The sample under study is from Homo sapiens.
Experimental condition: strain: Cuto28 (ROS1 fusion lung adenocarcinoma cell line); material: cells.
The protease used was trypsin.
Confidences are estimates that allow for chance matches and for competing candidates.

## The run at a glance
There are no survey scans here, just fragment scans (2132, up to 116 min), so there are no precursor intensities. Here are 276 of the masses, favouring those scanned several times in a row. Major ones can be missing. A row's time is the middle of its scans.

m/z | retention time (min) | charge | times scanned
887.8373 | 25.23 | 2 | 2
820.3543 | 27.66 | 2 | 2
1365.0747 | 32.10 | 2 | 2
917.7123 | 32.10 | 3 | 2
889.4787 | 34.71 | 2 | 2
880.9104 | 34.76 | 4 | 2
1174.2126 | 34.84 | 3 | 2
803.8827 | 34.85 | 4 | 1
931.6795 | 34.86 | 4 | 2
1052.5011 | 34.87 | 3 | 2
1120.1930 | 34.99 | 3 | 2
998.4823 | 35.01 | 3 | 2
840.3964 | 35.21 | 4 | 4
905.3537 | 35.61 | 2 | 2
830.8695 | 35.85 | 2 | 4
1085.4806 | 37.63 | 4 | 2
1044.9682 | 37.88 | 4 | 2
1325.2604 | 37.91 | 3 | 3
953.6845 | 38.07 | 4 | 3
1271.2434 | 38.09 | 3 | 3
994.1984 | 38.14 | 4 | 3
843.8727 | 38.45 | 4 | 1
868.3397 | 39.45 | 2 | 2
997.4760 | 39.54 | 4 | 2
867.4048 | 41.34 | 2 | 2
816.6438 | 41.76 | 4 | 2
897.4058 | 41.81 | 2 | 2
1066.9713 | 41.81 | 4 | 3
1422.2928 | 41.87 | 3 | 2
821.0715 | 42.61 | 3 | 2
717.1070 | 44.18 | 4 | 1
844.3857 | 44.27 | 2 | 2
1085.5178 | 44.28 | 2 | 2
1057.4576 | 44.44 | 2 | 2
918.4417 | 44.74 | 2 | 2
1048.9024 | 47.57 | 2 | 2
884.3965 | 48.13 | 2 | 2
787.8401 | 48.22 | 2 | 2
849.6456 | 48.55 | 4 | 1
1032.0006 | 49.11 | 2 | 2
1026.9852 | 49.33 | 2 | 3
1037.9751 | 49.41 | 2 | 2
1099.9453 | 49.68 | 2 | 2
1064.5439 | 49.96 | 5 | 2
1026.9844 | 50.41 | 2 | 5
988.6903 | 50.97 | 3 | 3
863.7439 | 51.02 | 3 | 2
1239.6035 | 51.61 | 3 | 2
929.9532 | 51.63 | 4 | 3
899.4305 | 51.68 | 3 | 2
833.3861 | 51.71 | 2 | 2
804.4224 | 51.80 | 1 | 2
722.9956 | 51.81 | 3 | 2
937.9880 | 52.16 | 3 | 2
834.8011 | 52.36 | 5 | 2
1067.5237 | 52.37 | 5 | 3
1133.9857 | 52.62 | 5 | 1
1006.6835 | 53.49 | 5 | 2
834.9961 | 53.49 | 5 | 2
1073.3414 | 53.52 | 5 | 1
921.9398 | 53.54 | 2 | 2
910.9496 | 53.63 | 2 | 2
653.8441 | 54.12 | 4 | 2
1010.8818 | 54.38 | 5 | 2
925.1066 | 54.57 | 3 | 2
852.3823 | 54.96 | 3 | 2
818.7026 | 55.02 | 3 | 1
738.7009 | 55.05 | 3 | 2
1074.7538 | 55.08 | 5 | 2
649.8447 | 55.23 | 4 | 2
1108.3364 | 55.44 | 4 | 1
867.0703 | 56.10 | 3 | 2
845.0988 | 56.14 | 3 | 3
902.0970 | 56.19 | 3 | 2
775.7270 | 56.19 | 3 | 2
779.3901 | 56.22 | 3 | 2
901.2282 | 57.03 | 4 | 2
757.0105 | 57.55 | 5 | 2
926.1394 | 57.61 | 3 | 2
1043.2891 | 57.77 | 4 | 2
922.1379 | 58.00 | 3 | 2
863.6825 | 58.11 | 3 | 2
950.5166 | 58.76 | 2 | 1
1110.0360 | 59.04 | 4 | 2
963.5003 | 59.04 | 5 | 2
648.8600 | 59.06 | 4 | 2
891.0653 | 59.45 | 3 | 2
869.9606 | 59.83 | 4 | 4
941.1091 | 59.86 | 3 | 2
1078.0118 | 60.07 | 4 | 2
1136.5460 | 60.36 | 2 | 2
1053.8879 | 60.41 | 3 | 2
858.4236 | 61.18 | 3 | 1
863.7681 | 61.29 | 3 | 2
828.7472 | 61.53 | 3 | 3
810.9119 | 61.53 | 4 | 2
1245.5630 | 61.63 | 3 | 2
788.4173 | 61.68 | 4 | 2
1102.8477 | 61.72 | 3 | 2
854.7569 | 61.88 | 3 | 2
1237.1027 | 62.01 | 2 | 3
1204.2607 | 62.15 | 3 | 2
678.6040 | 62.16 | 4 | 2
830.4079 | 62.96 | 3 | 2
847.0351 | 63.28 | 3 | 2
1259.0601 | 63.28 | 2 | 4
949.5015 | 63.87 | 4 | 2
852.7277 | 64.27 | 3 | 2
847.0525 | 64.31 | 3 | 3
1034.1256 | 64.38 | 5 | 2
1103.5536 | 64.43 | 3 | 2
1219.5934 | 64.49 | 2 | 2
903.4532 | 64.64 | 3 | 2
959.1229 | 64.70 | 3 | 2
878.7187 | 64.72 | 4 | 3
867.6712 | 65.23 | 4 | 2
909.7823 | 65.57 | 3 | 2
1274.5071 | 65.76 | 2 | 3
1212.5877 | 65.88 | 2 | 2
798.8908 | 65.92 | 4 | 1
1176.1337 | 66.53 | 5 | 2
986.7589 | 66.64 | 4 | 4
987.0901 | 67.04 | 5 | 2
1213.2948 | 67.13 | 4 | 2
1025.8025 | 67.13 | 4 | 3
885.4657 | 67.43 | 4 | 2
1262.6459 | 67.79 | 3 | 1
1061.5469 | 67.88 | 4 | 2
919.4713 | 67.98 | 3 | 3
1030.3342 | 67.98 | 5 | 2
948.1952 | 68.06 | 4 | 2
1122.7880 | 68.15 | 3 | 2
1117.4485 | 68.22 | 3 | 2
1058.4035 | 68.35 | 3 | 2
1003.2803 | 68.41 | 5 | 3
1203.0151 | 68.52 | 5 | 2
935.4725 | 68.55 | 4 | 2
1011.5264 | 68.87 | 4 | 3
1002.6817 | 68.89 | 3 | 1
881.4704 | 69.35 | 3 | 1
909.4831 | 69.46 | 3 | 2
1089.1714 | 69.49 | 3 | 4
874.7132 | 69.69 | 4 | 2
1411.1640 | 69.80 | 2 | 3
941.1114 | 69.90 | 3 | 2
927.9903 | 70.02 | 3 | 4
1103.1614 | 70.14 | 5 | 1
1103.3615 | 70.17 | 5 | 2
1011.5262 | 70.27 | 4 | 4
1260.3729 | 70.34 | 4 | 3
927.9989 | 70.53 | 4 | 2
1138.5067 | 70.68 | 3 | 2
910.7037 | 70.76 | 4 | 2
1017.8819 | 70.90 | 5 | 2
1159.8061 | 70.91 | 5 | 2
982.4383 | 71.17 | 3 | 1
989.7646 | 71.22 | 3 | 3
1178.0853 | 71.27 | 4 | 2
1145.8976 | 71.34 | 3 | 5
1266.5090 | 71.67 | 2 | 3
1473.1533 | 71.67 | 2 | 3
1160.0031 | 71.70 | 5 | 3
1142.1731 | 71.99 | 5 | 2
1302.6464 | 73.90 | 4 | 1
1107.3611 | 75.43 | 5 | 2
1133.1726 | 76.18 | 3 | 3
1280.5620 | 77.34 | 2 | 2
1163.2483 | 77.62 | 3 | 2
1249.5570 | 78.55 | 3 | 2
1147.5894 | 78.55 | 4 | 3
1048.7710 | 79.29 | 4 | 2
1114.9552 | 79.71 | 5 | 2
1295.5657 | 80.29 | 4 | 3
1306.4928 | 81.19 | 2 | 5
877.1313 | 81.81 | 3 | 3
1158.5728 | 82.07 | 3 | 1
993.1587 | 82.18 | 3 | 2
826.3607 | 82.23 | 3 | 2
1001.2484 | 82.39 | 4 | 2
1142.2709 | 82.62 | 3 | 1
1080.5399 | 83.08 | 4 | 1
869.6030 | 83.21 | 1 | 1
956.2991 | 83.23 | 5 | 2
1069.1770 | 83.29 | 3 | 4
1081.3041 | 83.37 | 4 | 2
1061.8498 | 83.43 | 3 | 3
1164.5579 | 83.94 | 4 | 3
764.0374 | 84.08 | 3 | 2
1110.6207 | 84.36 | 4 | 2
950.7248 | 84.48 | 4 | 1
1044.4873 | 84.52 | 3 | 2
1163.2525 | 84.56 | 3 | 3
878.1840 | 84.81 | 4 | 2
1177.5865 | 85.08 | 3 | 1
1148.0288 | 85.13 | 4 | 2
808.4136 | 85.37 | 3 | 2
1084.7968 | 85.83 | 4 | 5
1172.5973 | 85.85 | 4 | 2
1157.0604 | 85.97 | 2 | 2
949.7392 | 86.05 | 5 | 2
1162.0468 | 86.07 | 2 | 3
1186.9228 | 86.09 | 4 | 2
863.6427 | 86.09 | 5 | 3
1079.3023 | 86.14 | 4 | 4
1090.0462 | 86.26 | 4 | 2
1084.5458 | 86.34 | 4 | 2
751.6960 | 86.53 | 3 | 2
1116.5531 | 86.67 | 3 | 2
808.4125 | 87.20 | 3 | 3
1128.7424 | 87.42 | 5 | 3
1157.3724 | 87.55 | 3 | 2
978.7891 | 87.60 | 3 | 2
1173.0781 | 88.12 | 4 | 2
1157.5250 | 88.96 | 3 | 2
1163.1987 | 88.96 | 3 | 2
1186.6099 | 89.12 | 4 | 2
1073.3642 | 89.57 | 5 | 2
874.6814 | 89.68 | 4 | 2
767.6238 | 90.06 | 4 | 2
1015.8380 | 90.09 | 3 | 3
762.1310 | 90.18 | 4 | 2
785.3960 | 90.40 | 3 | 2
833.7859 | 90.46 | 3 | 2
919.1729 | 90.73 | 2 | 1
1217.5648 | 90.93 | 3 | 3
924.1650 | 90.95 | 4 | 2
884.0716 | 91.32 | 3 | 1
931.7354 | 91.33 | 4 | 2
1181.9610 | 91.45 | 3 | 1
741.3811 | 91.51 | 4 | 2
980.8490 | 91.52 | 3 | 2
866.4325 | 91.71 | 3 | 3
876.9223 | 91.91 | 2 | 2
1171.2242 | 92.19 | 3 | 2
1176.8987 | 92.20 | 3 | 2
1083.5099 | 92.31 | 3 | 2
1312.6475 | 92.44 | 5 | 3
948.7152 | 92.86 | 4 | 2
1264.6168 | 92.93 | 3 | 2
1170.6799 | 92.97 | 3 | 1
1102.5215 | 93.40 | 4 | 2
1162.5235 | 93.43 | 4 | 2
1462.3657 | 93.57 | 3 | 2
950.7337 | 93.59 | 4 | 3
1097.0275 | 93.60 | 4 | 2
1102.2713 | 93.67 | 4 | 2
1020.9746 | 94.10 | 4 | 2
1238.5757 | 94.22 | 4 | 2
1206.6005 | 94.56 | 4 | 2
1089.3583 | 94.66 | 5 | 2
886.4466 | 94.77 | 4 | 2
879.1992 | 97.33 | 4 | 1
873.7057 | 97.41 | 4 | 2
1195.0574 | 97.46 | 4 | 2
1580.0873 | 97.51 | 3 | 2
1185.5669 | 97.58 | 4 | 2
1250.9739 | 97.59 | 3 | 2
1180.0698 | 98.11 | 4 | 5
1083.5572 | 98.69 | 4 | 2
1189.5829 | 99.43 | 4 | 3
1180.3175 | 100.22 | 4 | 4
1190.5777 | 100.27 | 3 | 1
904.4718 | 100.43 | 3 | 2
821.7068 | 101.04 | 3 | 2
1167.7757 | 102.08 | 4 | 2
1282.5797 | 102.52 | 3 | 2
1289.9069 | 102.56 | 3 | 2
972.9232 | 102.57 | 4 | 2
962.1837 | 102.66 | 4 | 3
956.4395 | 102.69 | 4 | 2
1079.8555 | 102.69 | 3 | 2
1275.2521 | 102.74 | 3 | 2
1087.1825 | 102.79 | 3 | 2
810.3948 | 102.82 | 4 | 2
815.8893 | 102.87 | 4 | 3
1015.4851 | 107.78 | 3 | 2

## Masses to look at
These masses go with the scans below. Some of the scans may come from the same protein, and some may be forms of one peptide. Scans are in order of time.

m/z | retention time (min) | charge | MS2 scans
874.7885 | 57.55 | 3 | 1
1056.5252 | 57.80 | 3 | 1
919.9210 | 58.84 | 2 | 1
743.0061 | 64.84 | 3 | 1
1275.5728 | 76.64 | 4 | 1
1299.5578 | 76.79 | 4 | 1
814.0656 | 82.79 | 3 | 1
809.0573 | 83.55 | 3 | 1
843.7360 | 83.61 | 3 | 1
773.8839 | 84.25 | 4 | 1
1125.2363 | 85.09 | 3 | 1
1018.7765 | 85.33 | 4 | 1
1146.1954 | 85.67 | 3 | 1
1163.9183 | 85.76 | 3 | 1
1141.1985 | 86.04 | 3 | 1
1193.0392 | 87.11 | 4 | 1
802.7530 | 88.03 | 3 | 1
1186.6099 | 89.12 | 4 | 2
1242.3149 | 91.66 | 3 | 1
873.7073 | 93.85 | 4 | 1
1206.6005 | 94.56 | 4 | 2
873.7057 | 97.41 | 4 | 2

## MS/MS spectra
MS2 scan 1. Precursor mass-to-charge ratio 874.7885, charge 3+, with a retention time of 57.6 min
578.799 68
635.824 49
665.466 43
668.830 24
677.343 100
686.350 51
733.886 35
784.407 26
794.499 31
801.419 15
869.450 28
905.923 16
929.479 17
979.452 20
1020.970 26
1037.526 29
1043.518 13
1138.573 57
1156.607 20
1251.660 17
Peak identities: 677.34 -> b10-H2O++, 578.80 -> b8++, 1138.57 -> y6+, 686.35 -> b10++, 635.82 -> b9++, 733.89 -> y9++, 794.50 -> y4+, 1037.53 -> y5+, 1020.97 -> b15-H2O++, 784.41 -> b12-H2O++, 1156.61 -> b8+, 979.45 -> b14++, 929.48 -> b6+, 1251.66 -> y7+, 905.92 -> b13-H2O++, 801.42 -> b5+, 1043.52 -> b7+
Top candidate: (tmtpro)-HSSGQQNLNTITY(ph)ETLK(tmtpro) (confident)
Protein: DNA-directed RNA polymerase III subunit RPC9 (CRCP, O75575)

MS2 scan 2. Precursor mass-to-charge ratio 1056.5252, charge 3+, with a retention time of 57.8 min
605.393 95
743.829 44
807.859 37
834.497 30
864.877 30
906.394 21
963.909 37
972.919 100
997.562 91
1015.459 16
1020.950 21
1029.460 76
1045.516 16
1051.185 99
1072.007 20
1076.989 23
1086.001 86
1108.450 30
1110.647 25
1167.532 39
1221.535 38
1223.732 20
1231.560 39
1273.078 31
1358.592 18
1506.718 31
Peak identities: 972.92 -> b13++, 605.39 -> y3+, 997.56 -> y6+, 1086.00 -> b15++, 1029.46 -> b14++, 743.83 -> b9++, 1167.53 -> b16++, 1231.56 -> b17++, 1221.54 -> b7+, 963.91 -> b13-H2O++, 807.86 -> b10++, 1273.08 -> b18-H2O++, 834.50 -> y5+, 1108.45 -> b6+, 864.88 -> b11++, 1110.65 -> y7+, 1076.99 -> b15-H2O++, 1020.95 -> b14-NH3++, 906.39 -> b12-H2O++, 1223.73 -> y8+, 1358.59 -> b8+
Top candidate: (tmtpro)-NTDY(ph)TELHQQNTDLIYQTGPK(tmtpro) (confident)
Protein: Golgin subfamily A member 5 (GOLGA5, Q8TBA6)

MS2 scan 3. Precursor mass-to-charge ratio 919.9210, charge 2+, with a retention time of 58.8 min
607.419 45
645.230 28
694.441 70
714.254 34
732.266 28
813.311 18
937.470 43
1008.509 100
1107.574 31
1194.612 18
Peak identities: 1008.51 -> y6+, 694.44 -> y4+, 607.42 -> y3+, 937.47 -> y5+, 714.25 -> b7-H2O+, 1107.57 -> y7+, 645.23 -> b6+, 732.27 -> b7+, 813.31 -> b8-H2O+, 1194.61 -> y8+
Top candidate: (ac)-GDMANNSVAY(ph)SGVK(tmtpro) (probable)
Protein: Plasma membrane calcium-transporting ATPase 1 (ATP2B1, P20020)

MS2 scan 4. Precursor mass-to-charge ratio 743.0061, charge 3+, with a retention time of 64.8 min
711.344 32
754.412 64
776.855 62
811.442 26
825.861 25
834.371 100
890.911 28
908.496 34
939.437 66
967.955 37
Peak identities: 834.37 -> y14++, 939.44 -> y16++, 754.41 -> y7+, 776.86 -> y13++, 967.96 -> y17++, 908.50 -> y9+, 711.34 -> y12++, 890.91 -> y15++, 811.44 -> y8+, 825.86 -> y14-NH3++
Top candidate: (ac)-SYGPLDMY(ph)RNPGPSGPQLR (confident)
Protein: Syntaxin-12 (STX12, Q86Y82)

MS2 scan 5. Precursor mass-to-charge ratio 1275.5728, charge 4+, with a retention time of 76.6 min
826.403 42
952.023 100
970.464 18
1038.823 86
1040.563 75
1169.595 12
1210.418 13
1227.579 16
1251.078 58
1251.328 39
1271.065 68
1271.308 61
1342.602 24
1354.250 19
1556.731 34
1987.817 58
Peak identities: 952.02 -> y15++, 1040.56 -> y10+, 1271.07 -> p-H2O++++, 1271.31 -> p-NH3++++, 1987.82 -> b15+, 1251.08 -> p-H3PO4++++, 826.40 -> b5+, 1251.33 -> p-H3PO4++++ isotope, 1556.73 -> y24++, 1342.60 -> b10+, 970.46 -> b7+, 1227.58 -> b9+, 1169.60 -> y11+
Top candidate: (tmtpro)-MAGFDGSAWDEEEEEPPDHQY(ph)YNDFPGK(tmtpro)EPPLGGVVDMR (unlikely); (tmtpro)-MAGFDGSAWDEEEEEPPDHQYY(ph)NDFPGK(tmtpro)EPPLGGVVDMR (unlikely)
The fragments leave the site open.
Protein: SHC-transforming protein 1 (SHC1, P29353), if the peptide is right

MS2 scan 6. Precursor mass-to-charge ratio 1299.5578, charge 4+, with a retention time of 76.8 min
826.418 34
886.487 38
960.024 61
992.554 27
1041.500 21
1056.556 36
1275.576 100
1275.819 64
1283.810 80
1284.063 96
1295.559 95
Peak identities: 960.02 -> y15++, 886.49 -> y14++, 1056.56 -> y10+, 826.42 -> b5+, 992.55 -> y10-CH4SO+, 1041.50 -> b8+
Top candidate: (tmtpro)-MAGFDGSAWDEEEEEPPDHQY(ph)Y(ph)NDFPGK(tmtpro)EPPLGGVVDM(ox)R (possible)
Protein: SHC-transforming protein 1 (SHC1, P29353), if the peptide is right

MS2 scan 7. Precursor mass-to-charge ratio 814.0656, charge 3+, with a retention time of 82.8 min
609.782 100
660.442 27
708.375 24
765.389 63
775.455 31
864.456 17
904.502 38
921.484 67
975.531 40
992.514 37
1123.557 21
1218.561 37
Peak identities: 921.48 -> y9+, 765.39 -> y7+, 975.53 -> b6+, 904.50 -> b5+, 1218.56 -> b7+, 992.51 -> y10+, 775.46 -> b4+, 708.38 -> y6+, 1123.56 -> y11+, 864.46 -> y8+
Top candidate: (tmtpro)-EILDEAY(ph)VMAGVGSPYVSR (confident)
Protein: Receptor tyrosine-protein kinase erbB-2 (ERBB2, P04626)

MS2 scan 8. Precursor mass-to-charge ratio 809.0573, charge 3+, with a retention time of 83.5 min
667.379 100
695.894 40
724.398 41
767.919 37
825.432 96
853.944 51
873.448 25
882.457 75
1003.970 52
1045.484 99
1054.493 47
Peak identities: 667.38 -> b6++, 1045.48 -> b14-H2O++, 825.43 -> b10++, 882.46 -> b12++, 1003.97 -> b13++, 853.94 -> b11++, 1054.49 -> b14++, 724.40 -> b8++, 695.89 -> b7++, 767.92 -> b9++, 873.45 -> b12-H2O++
Top candidate: (tmtpro)-K(tmtpro)GNFFMGGSDGGY(ph)TIW (probable)
Protein: DAZ-associated protein 2 (DAZAP2, Q15038)

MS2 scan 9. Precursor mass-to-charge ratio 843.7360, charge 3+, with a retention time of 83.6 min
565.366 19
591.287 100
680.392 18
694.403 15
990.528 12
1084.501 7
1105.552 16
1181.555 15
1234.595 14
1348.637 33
Peak identities: 591.29 -> y6++, 1348.64 -> b8+, 565.37 -> y2+, 680.39 -> b3+, 1105.55 -> b6+, 694.40 -> y3+, 1181.56 -> y6+, 1234.60 -> b7+, 990.53 -> b5+, 1084.50 -> y5+
Top candidate: (tmtpro)-IDFYFDENPY(ph)FENK(tmtpro) (confident)
Protein: Protein SET (SET, Q01105) (or a close relative)

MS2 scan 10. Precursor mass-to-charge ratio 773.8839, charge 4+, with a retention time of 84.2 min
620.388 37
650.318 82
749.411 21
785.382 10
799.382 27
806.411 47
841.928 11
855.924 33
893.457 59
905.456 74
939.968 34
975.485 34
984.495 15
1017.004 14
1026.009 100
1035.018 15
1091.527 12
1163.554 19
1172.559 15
Peak identities: 1026.01 -> b16-H2O++, 650.32 -> y5+, 905.46 -> b13++, 893.46 -> y8+, 806.41 -> y7+, 620.39 -> b3+, 939.97 -> b14-H2O++, 975.49 -> b15-H2O++, 855.92 -> b12++, 799.38 -> b11++, 749.41 -> y6+, 1163.55 -> b19-H2O++, 984.50 -> b15++, 1172.56 -> b19++, 1035.02 -> b16++, 1091.53 -> b17-H2O++
Top candidate: (tmtpro)-LTTPTY(ph)GDLNHLVSATMSGVTTC(cam)LR (probable)
Protein: Tubulin beta-4A chain (TUBB4A, P04350) (or a close relative)

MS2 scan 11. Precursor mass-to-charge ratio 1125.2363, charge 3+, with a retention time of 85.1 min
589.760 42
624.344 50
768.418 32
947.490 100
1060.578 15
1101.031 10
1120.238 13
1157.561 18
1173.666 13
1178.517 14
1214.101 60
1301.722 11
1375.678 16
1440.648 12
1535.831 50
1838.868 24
Peak identities: 947.49 -> y9+, 1214.10 -> b18++, 624.34 -> y6+, 1535.83 -> y14+, 768.42 -> y14++, 1838.87 -> b13+, 1157.56 -> b17++, 1375.68 -> b21++, 1060.58 -> y10+, 1178.52 -> b7+, 1173.67 -> y11+, 1440.65 -> b9+, 1301.72 -> y12+
Top candidate: (tmtpro)-SFNNPAY(ph)YVLEGVPHQLLPPEPPSPAR (probable)
Protein: Phosphatidylinositol 3,4,5-trisphosphate 5-phosphatase 2 (INPPL1, O15357)

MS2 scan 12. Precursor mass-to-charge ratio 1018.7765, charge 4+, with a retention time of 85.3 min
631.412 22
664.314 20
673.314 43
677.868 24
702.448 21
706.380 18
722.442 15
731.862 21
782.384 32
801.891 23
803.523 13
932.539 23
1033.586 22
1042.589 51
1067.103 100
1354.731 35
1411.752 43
Peak identities: 1067.10 -> y20++, 1042.59 -> y9+, 1411.75 -> y13+, 1354.73 -> y12+, 677.87 -> y12++, 932.54 -> b6+, 1033.59 -> b7+, 631.41 -> b3+, 702.45 -> b4+, 706.38 -> y13++
Top candidate: (tmtpro)-NVIATETSY(ph)VTGSTMPPTTVILGPSQPQSLIVTER (possible)
Protein: Desmoglein-2 (DSG2, Q14126), if the peptide is right

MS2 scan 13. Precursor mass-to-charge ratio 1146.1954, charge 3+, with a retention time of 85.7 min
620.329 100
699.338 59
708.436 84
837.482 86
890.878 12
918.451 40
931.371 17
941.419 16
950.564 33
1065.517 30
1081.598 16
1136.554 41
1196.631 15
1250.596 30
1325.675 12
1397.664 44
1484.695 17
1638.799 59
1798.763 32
Peak identities: 837.48 -> y4+, 708.44 -> y3+, 1638.80 -> y11+, 1397.66 -> b10+, 1136.55 -> b8+, 918.45 -> b6+, 950.56 -> y5+, 1798.76 -> b13+, 1065.52 -> b7+, 1250.60 -> b9+, 1484.70 -> b11+, 1081.60 -> y6+, 941.42 -> y12++, 1196.63 -> y7+, 1325.68 -> y8+
Top candidate: (tmtpro)-EADPSNFANFSAY(ph)PSEEDMIEWAK(tmtpro) (confident)
Protein: Epidermal growth factor receptor substrate 15 (EPS15, P42566)

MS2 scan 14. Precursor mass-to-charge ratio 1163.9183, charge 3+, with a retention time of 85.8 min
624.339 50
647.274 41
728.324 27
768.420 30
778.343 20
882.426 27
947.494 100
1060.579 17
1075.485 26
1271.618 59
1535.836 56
Peak identities: 947.49 -> y9+, 1535.84 -> y14+, 768.42 -> y14++, 1060.58 -> y10+
Top candidate: (tmtpro)-NSFNNPAYY(ph)VLEGVPHQLLPPEPPSPAR picked at isotope +2 (unlikely); (tmtpro)-NSFNNPAY(ph)YVLEGVPHQLLPPEPPSPAR picked at isotope +2 (unlikely)
The fragments leave the site open.
Protein: Phosphatidylinositol 3,4,5-trisphosphate 5-phosphatase 2 (INPPL1, O15357), if the peptide is right

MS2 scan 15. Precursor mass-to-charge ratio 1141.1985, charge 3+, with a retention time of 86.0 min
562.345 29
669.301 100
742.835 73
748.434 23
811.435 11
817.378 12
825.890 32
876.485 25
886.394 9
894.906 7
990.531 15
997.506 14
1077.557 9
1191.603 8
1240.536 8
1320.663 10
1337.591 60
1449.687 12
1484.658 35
Peak identities: 669.30 -> y10++, 742.84 -> y11++, 1337.59 -> y10+, 1484.66 -> y11+, 562.35 -> b3+, 876.49 -> b5+, 748.43 -> b4+, 990.53 -> b6+, 997.51 -> y8+, 1449.69 -> b10+, 811.44 -> y6+, 1320.66 -> b9+, 886.39 -> y14++, 1077.56 -> b7+, 1191.60 -> b8+, 1240.54 -> y9+
Top candidate: (tmtpro)-SVAWQNSNEENSSSIFPY(ph)GETFLFQR (confident)
Protein: Arf-GAP with Rho-GAP domain, ANK repeat and PH domain-containing protein 2 (ARAP2, Q8WZ64)

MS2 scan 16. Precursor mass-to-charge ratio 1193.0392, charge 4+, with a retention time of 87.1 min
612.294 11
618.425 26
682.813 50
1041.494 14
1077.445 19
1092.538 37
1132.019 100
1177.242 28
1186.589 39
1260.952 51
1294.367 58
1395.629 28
Peak identities: 1132.02 -> y21++, 1186.59 -> y12+, 1092.54 -> b7+, 1395.63 -> b10+
Top candidate: (tmtpro)-SLLEDDDMGDLVDAEEY(ph)LVPQQGFFC(cam)PDPAPGAGGMVHHR (possible)
Protein: Receptor tyrosine-protein kinase erbB-2 (ERBB2, P04626), if the peptide is right

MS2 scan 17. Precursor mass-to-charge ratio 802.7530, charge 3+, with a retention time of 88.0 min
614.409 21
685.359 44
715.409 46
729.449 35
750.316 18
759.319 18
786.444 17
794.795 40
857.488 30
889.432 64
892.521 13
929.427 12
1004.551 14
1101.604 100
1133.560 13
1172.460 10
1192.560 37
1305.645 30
Peak identities: 1101.60 -> y11+, 715.41 -> y7+, 1192.56 -> b7+, 729.45 -> b4+, 1305.65 -> b8+, 857.49 -> y9+, 786.44 -> y8+, 1004.55 -> y10+
Top candidate: (tmtpro)-LPVDYY(ph)GIPFAAPTALASR (likely); (tmtpro)-LPVDY(ph)YGIPFAAPTALASR (unlikely)
The fragments leave the site open.
Protein: Ubiquitin-associated protein 2 (UBAP2, Q5T6F2)

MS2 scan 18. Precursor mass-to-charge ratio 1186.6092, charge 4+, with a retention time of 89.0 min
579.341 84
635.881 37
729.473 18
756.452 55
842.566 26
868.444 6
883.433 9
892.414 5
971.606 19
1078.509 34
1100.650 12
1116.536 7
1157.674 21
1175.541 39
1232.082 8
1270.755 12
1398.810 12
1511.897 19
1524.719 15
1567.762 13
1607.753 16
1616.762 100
Peak identities: 1616.76 -> y25++, 1175.54 -> y16++, 842.57 -> b5+, 1157.67 -> b8+, 971.61 -> b6+, 1511.90 -> b11+, 1607.75 -> y25-H2O++, 1524.72 -> y23++, 1398.81 -> b10+, 1100.65 -> b7+, 1270.76 -> b9+, 1232.08 -> y17++
Top candidate: (tmtpro)-IIPTLEEGLQLPSPTATSQLPLESDAVEC(cam)LNYQHY(ph)K(tmtpro) (likely); (tmtpro)-IIPTLEEGLQLPSPTATSQLPLESDAVEC(cam)LNY(ph)QHYK(tmtpro) (unlikely)
The fragments leave the site open.
Protein: Heterogeneous nuclear ribonucleoprotein K (HNRNPK, P61978)

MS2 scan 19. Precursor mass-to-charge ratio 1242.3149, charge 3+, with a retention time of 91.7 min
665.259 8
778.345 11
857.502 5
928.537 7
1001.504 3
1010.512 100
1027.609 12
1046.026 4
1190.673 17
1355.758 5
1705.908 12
Peak identities: 1010.51 -> y14++, 1190.67 -> b8+, 1705.91 -> b13+, 1027.61 -> b7+, 928.54 -> b6+, 1355.76 -> y9+, 857.50 -> b5+, 1046.03 -> y15++, 1001.50 -> y14-H2O++
Top candidate: (tmtpro)-NVPEIAVYPAFEAPPQY(ph)VLPTYEMAVK(tmtpro) (likely); (tmtpro)-NVPEIAVYPAFEAPPQYVLPTY(ph)EMAVK(tmtpro) (unlikely)
The fragments leave the site open.
Protein: Lysosomal-associated transmembrane protein 4A (LAPTM4A, Q15012)

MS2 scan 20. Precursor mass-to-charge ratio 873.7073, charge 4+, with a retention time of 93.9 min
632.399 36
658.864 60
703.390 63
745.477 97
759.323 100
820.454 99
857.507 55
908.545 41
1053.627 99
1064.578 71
Peak identities: 1053.63 -> y7+, 745.48 -> b4+, 857.51 -> y5+, 908.55 -> b5+, 632.40 -> b3+
Top candidate: (tmtpro)-VDLIYQNTTAMTIY(ph)ENLAPVTTFGK(tmtpro) (possible)
Protein: Receptor-type tyrosine-protein phosphatase eta (PTPRJ, Q12913), if the peptide is right

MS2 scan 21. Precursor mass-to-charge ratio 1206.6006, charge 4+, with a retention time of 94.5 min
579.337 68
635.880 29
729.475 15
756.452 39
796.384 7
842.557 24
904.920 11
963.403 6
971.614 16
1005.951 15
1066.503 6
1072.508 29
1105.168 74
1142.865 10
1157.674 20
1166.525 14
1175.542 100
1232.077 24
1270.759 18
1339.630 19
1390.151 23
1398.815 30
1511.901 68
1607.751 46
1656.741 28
Peak identities: 1175.54 -> y16++, 1511.90 -> b11+, 1607.75 -> y25-H3PO4++, 1398.82 -> b10+, 1656.74 -> y25++, 1232.08 -> y17++, 1390.15 -> y20++, 1157.67 -> b8+, 1339.63 -> y19++, 1270.76 -> b9+, 971.61 -> b6+, 1005.95 -> y13++, 1166.53 -> y16-H2O++, 904.92 -> y11++
Top candidate: (tmtpro)-IIPTLEEGLQLPS(ph)PTATSQLPLESDAVEC(cam)LNYQHY(ph)K(tmtpro) (possible); (tmtpro)-IIPTLEEGLQLPS(ph)PTATSQLPLESDAVEC(cam)LNY(ph)QHYK(tmtpro) (unlikely); (tmtpro)-IIPTLEEGLQLPSPT(ph)ATSQLPLESDAVEC(cam)LNYQHY(ph)K(tmtpro) (unlikely)
The fragments leave the site open.
Protein: Heterogeneous nuclear ribonucleoprotein K (HNRNPK, P61978), if the peptide is right

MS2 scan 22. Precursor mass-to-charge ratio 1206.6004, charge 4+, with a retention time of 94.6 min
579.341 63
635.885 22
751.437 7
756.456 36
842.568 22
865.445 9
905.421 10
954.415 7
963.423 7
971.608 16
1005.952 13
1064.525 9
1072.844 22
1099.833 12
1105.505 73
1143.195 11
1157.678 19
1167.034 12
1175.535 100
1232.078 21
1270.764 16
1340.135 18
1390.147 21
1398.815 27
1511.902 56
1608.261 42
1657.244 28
Peak identities: 1175.54 -> y16++, 1105.51 -> y5-NH3+, 1511.90 -> b11+, 1398.82 -> b10+, 842.57 -> b5+, 1390.15 -> y20++, 1232.08 -> y17++, 1157.68 -> b8+, 971.61 -> b6+, 1270.76 -> b9+, 1005.95 -> y13++, 1167.03 -> y16-NH3++, 751.44 -> y3+
Top candidate: (tmtpro)-IIPTLEEGLQLPS(ph)PTATSQLPLESDAVEC(cam)LNY(ph)QHYK(tmtpro) (possible); (tmtpro)-IIPTLEEGLQLPS(ph)PTATSQLPLESDAVEC(cam)LNYQHY(ph)K(tmtpro) (unlikely); (tmtpro)-IIPTLEEGLQLPSPT(ph)ATSQLPLESDAVEC(cam)LNY(ph)QHYK(tmtpro) (unlikely)
The fragments leave the site open.
Protein: Heterogeneous nuclear ribonucleoprotein K (HNRNPK, P61978), if the peptide is right

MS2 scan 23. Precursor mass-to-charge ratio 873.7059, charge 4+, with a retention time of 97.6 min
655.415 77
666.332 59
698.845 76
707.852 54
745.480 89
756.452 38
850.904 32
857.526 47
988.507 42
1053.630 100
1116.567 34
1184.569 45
Peak identities: 1053.63 -> y7+, 745.48 -> b4+, 655.42 -> y3+, 988.51 -> b5+, 756.45 -> y4+, 1116.57 -> b6+
Top candidate: (tmtpro)-VDLIY(ph)QNTTAMTIYENLAPVTTFGK(tmtpro) (probable)
Protein: Receptor-type tyrosine-protein phosphatase eta (PTPRJ, Q12913)

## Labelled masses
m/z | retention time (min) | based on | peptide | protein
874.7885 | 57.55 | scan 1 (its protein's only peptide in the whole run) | (tmtpro)-HSSGQQNLNTITY(ph)ETLK(tmtpro) | CRCP (rests on one peptide)
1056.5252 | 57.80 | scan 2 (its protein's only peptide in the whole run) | (tmtpro)-NTDY(ph)TELHQQNTDLIYQTGPK(tmtpro) | GOLGA5 (rests on one peptide)
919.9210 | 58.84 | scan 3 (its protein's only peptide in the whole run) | (ac)-GDMANNSVAY(ph)SGVK(tmtpro) | ATP2B1 (rests on one peptide)
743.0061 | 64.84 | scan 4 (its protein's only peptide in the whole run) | (ac)-SYGPLDMY(ph)RNPGPSGPQLR | STX12 (rests on one peptide)
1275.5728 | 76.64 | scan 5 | (tmtpro)-MAGFDGSAWDEEEEEPPDHQY(ph)YNDFPGK(tmtpro)EPPLGGVVDMR (only a guess) | SHC1, if the peptide is right
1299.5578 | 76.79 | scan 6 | (tmtpro)-MAGFDGSAWDEEEEEPPDHQY(ph)Y(ph)NDFPGK(tmtpro)EPPLGGVVDM(ox)R (uncertain) | SHC1, if the peptide is right
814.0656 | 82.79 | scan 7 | (tmtpro)-EILDEAY(ph)VMAGVGSPYVSR | ERBB2
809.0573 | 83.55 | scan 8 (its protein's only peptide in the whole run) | (tmtpro)-K(tmtpro)GNFFMGGSDGGY(ph)TIW | DAZAP2 (rests on one peptide)
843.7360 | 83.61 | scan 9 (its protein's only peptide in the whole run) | (tmtpro)-IDFYFDENPY(ph)FENK(tmtpro) | SET (or a close relative) (rests on one peptide)
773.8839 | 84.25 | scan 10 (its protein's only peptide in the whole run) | (tmtpro)-LTTPTY(ph)GDLNHLVSATMSGVTTC(cam)LR | TUBB4A (or a close relative) (rests on one peptide)
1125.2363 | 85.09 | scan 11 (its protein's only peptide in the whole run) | (tmtpro)-SFNNPAY(ph)YVLEGVPHQLLPPEPPSPAR | INPPL1 (rests on one peptide)
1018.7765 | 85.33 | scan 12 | (tmtpro)-NVIATETSY(ph)VTGSTMPPTTVILGPSQPQSLIVTER (uncertain) | DSG2, if the peptide is right
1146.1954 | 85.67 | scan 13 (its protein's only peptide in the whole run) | (tmtpro)-EADPSNFANFSAY(ph)PSEEDMIEWAK(tmtpro) | EPS15 (rests on one peptide)
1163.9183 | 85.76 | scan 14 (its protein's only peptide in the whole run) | (tmtpro)-NSFNNPAYY(ph)VLEGVPHQLLPPEPPSPAR picked at isotope +2 (only a guess) | INPPL1, if the peptide is right (rests on one peptide)
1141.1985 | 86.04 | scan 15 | (tmtpro)-SVAWQNSNEENSSSIFPY(ph)GETFLFQR | ARAP2
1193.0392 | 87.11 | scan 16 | (tmtpro)-SLLEDDDMGDLVDAEEY(ph)LVPQQGFFC(cam)PDPAPGAGGMVHHR (uncertain) | ERBB2, if the peptide is right
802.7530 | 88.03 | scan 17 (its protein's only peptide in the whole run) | (tmtpro)-LPVDYY(ph)GIPFAAPTALASR (site uncertain) | UBAP2 (rests on one peptide)
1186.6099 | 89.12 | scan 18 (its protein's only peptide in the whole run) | (tmtpro)-IIPTLEEGLQLPSPTATSQLPLESDAVEC(cam)LNYQHY(ph)K(tmtpro) (site uncertain) | HNRNPK (rests on one peptide)
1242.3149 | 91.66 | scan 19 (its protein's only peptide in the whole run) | (tmtpro)-NVPEIAVYPAFEAPPQY(ph)VLPTYEMAVK(tmtpro) (site uncertain) | LAPTM4A (rests on one peptide)
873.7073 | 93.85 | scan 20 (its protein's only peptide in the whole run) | (tmtpro)-VDLIYQNTTAMTIY(ph)ENLAPVTTFGK(tmtpro) (uncertain) | PTPRJ, if the peptide is right (rests on one peptide)
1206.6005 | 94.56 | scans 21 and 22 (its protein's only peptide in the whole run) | (tmtpro)-IIPTLEEGLQLPS(ph)PTATSQLPLESDAVEC(cam)LNYQHY(ph)K(tmtpro) (uncertain) | HNRNPK, if the peptide is right (rests on one peptide)
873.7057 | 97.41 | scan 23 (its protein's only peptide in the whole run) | (tmtpro)-VDLIY(ph)QNTTAMTIYENLAPVTTFGK(tmtpro) | PTPRJ (rests on one peptide)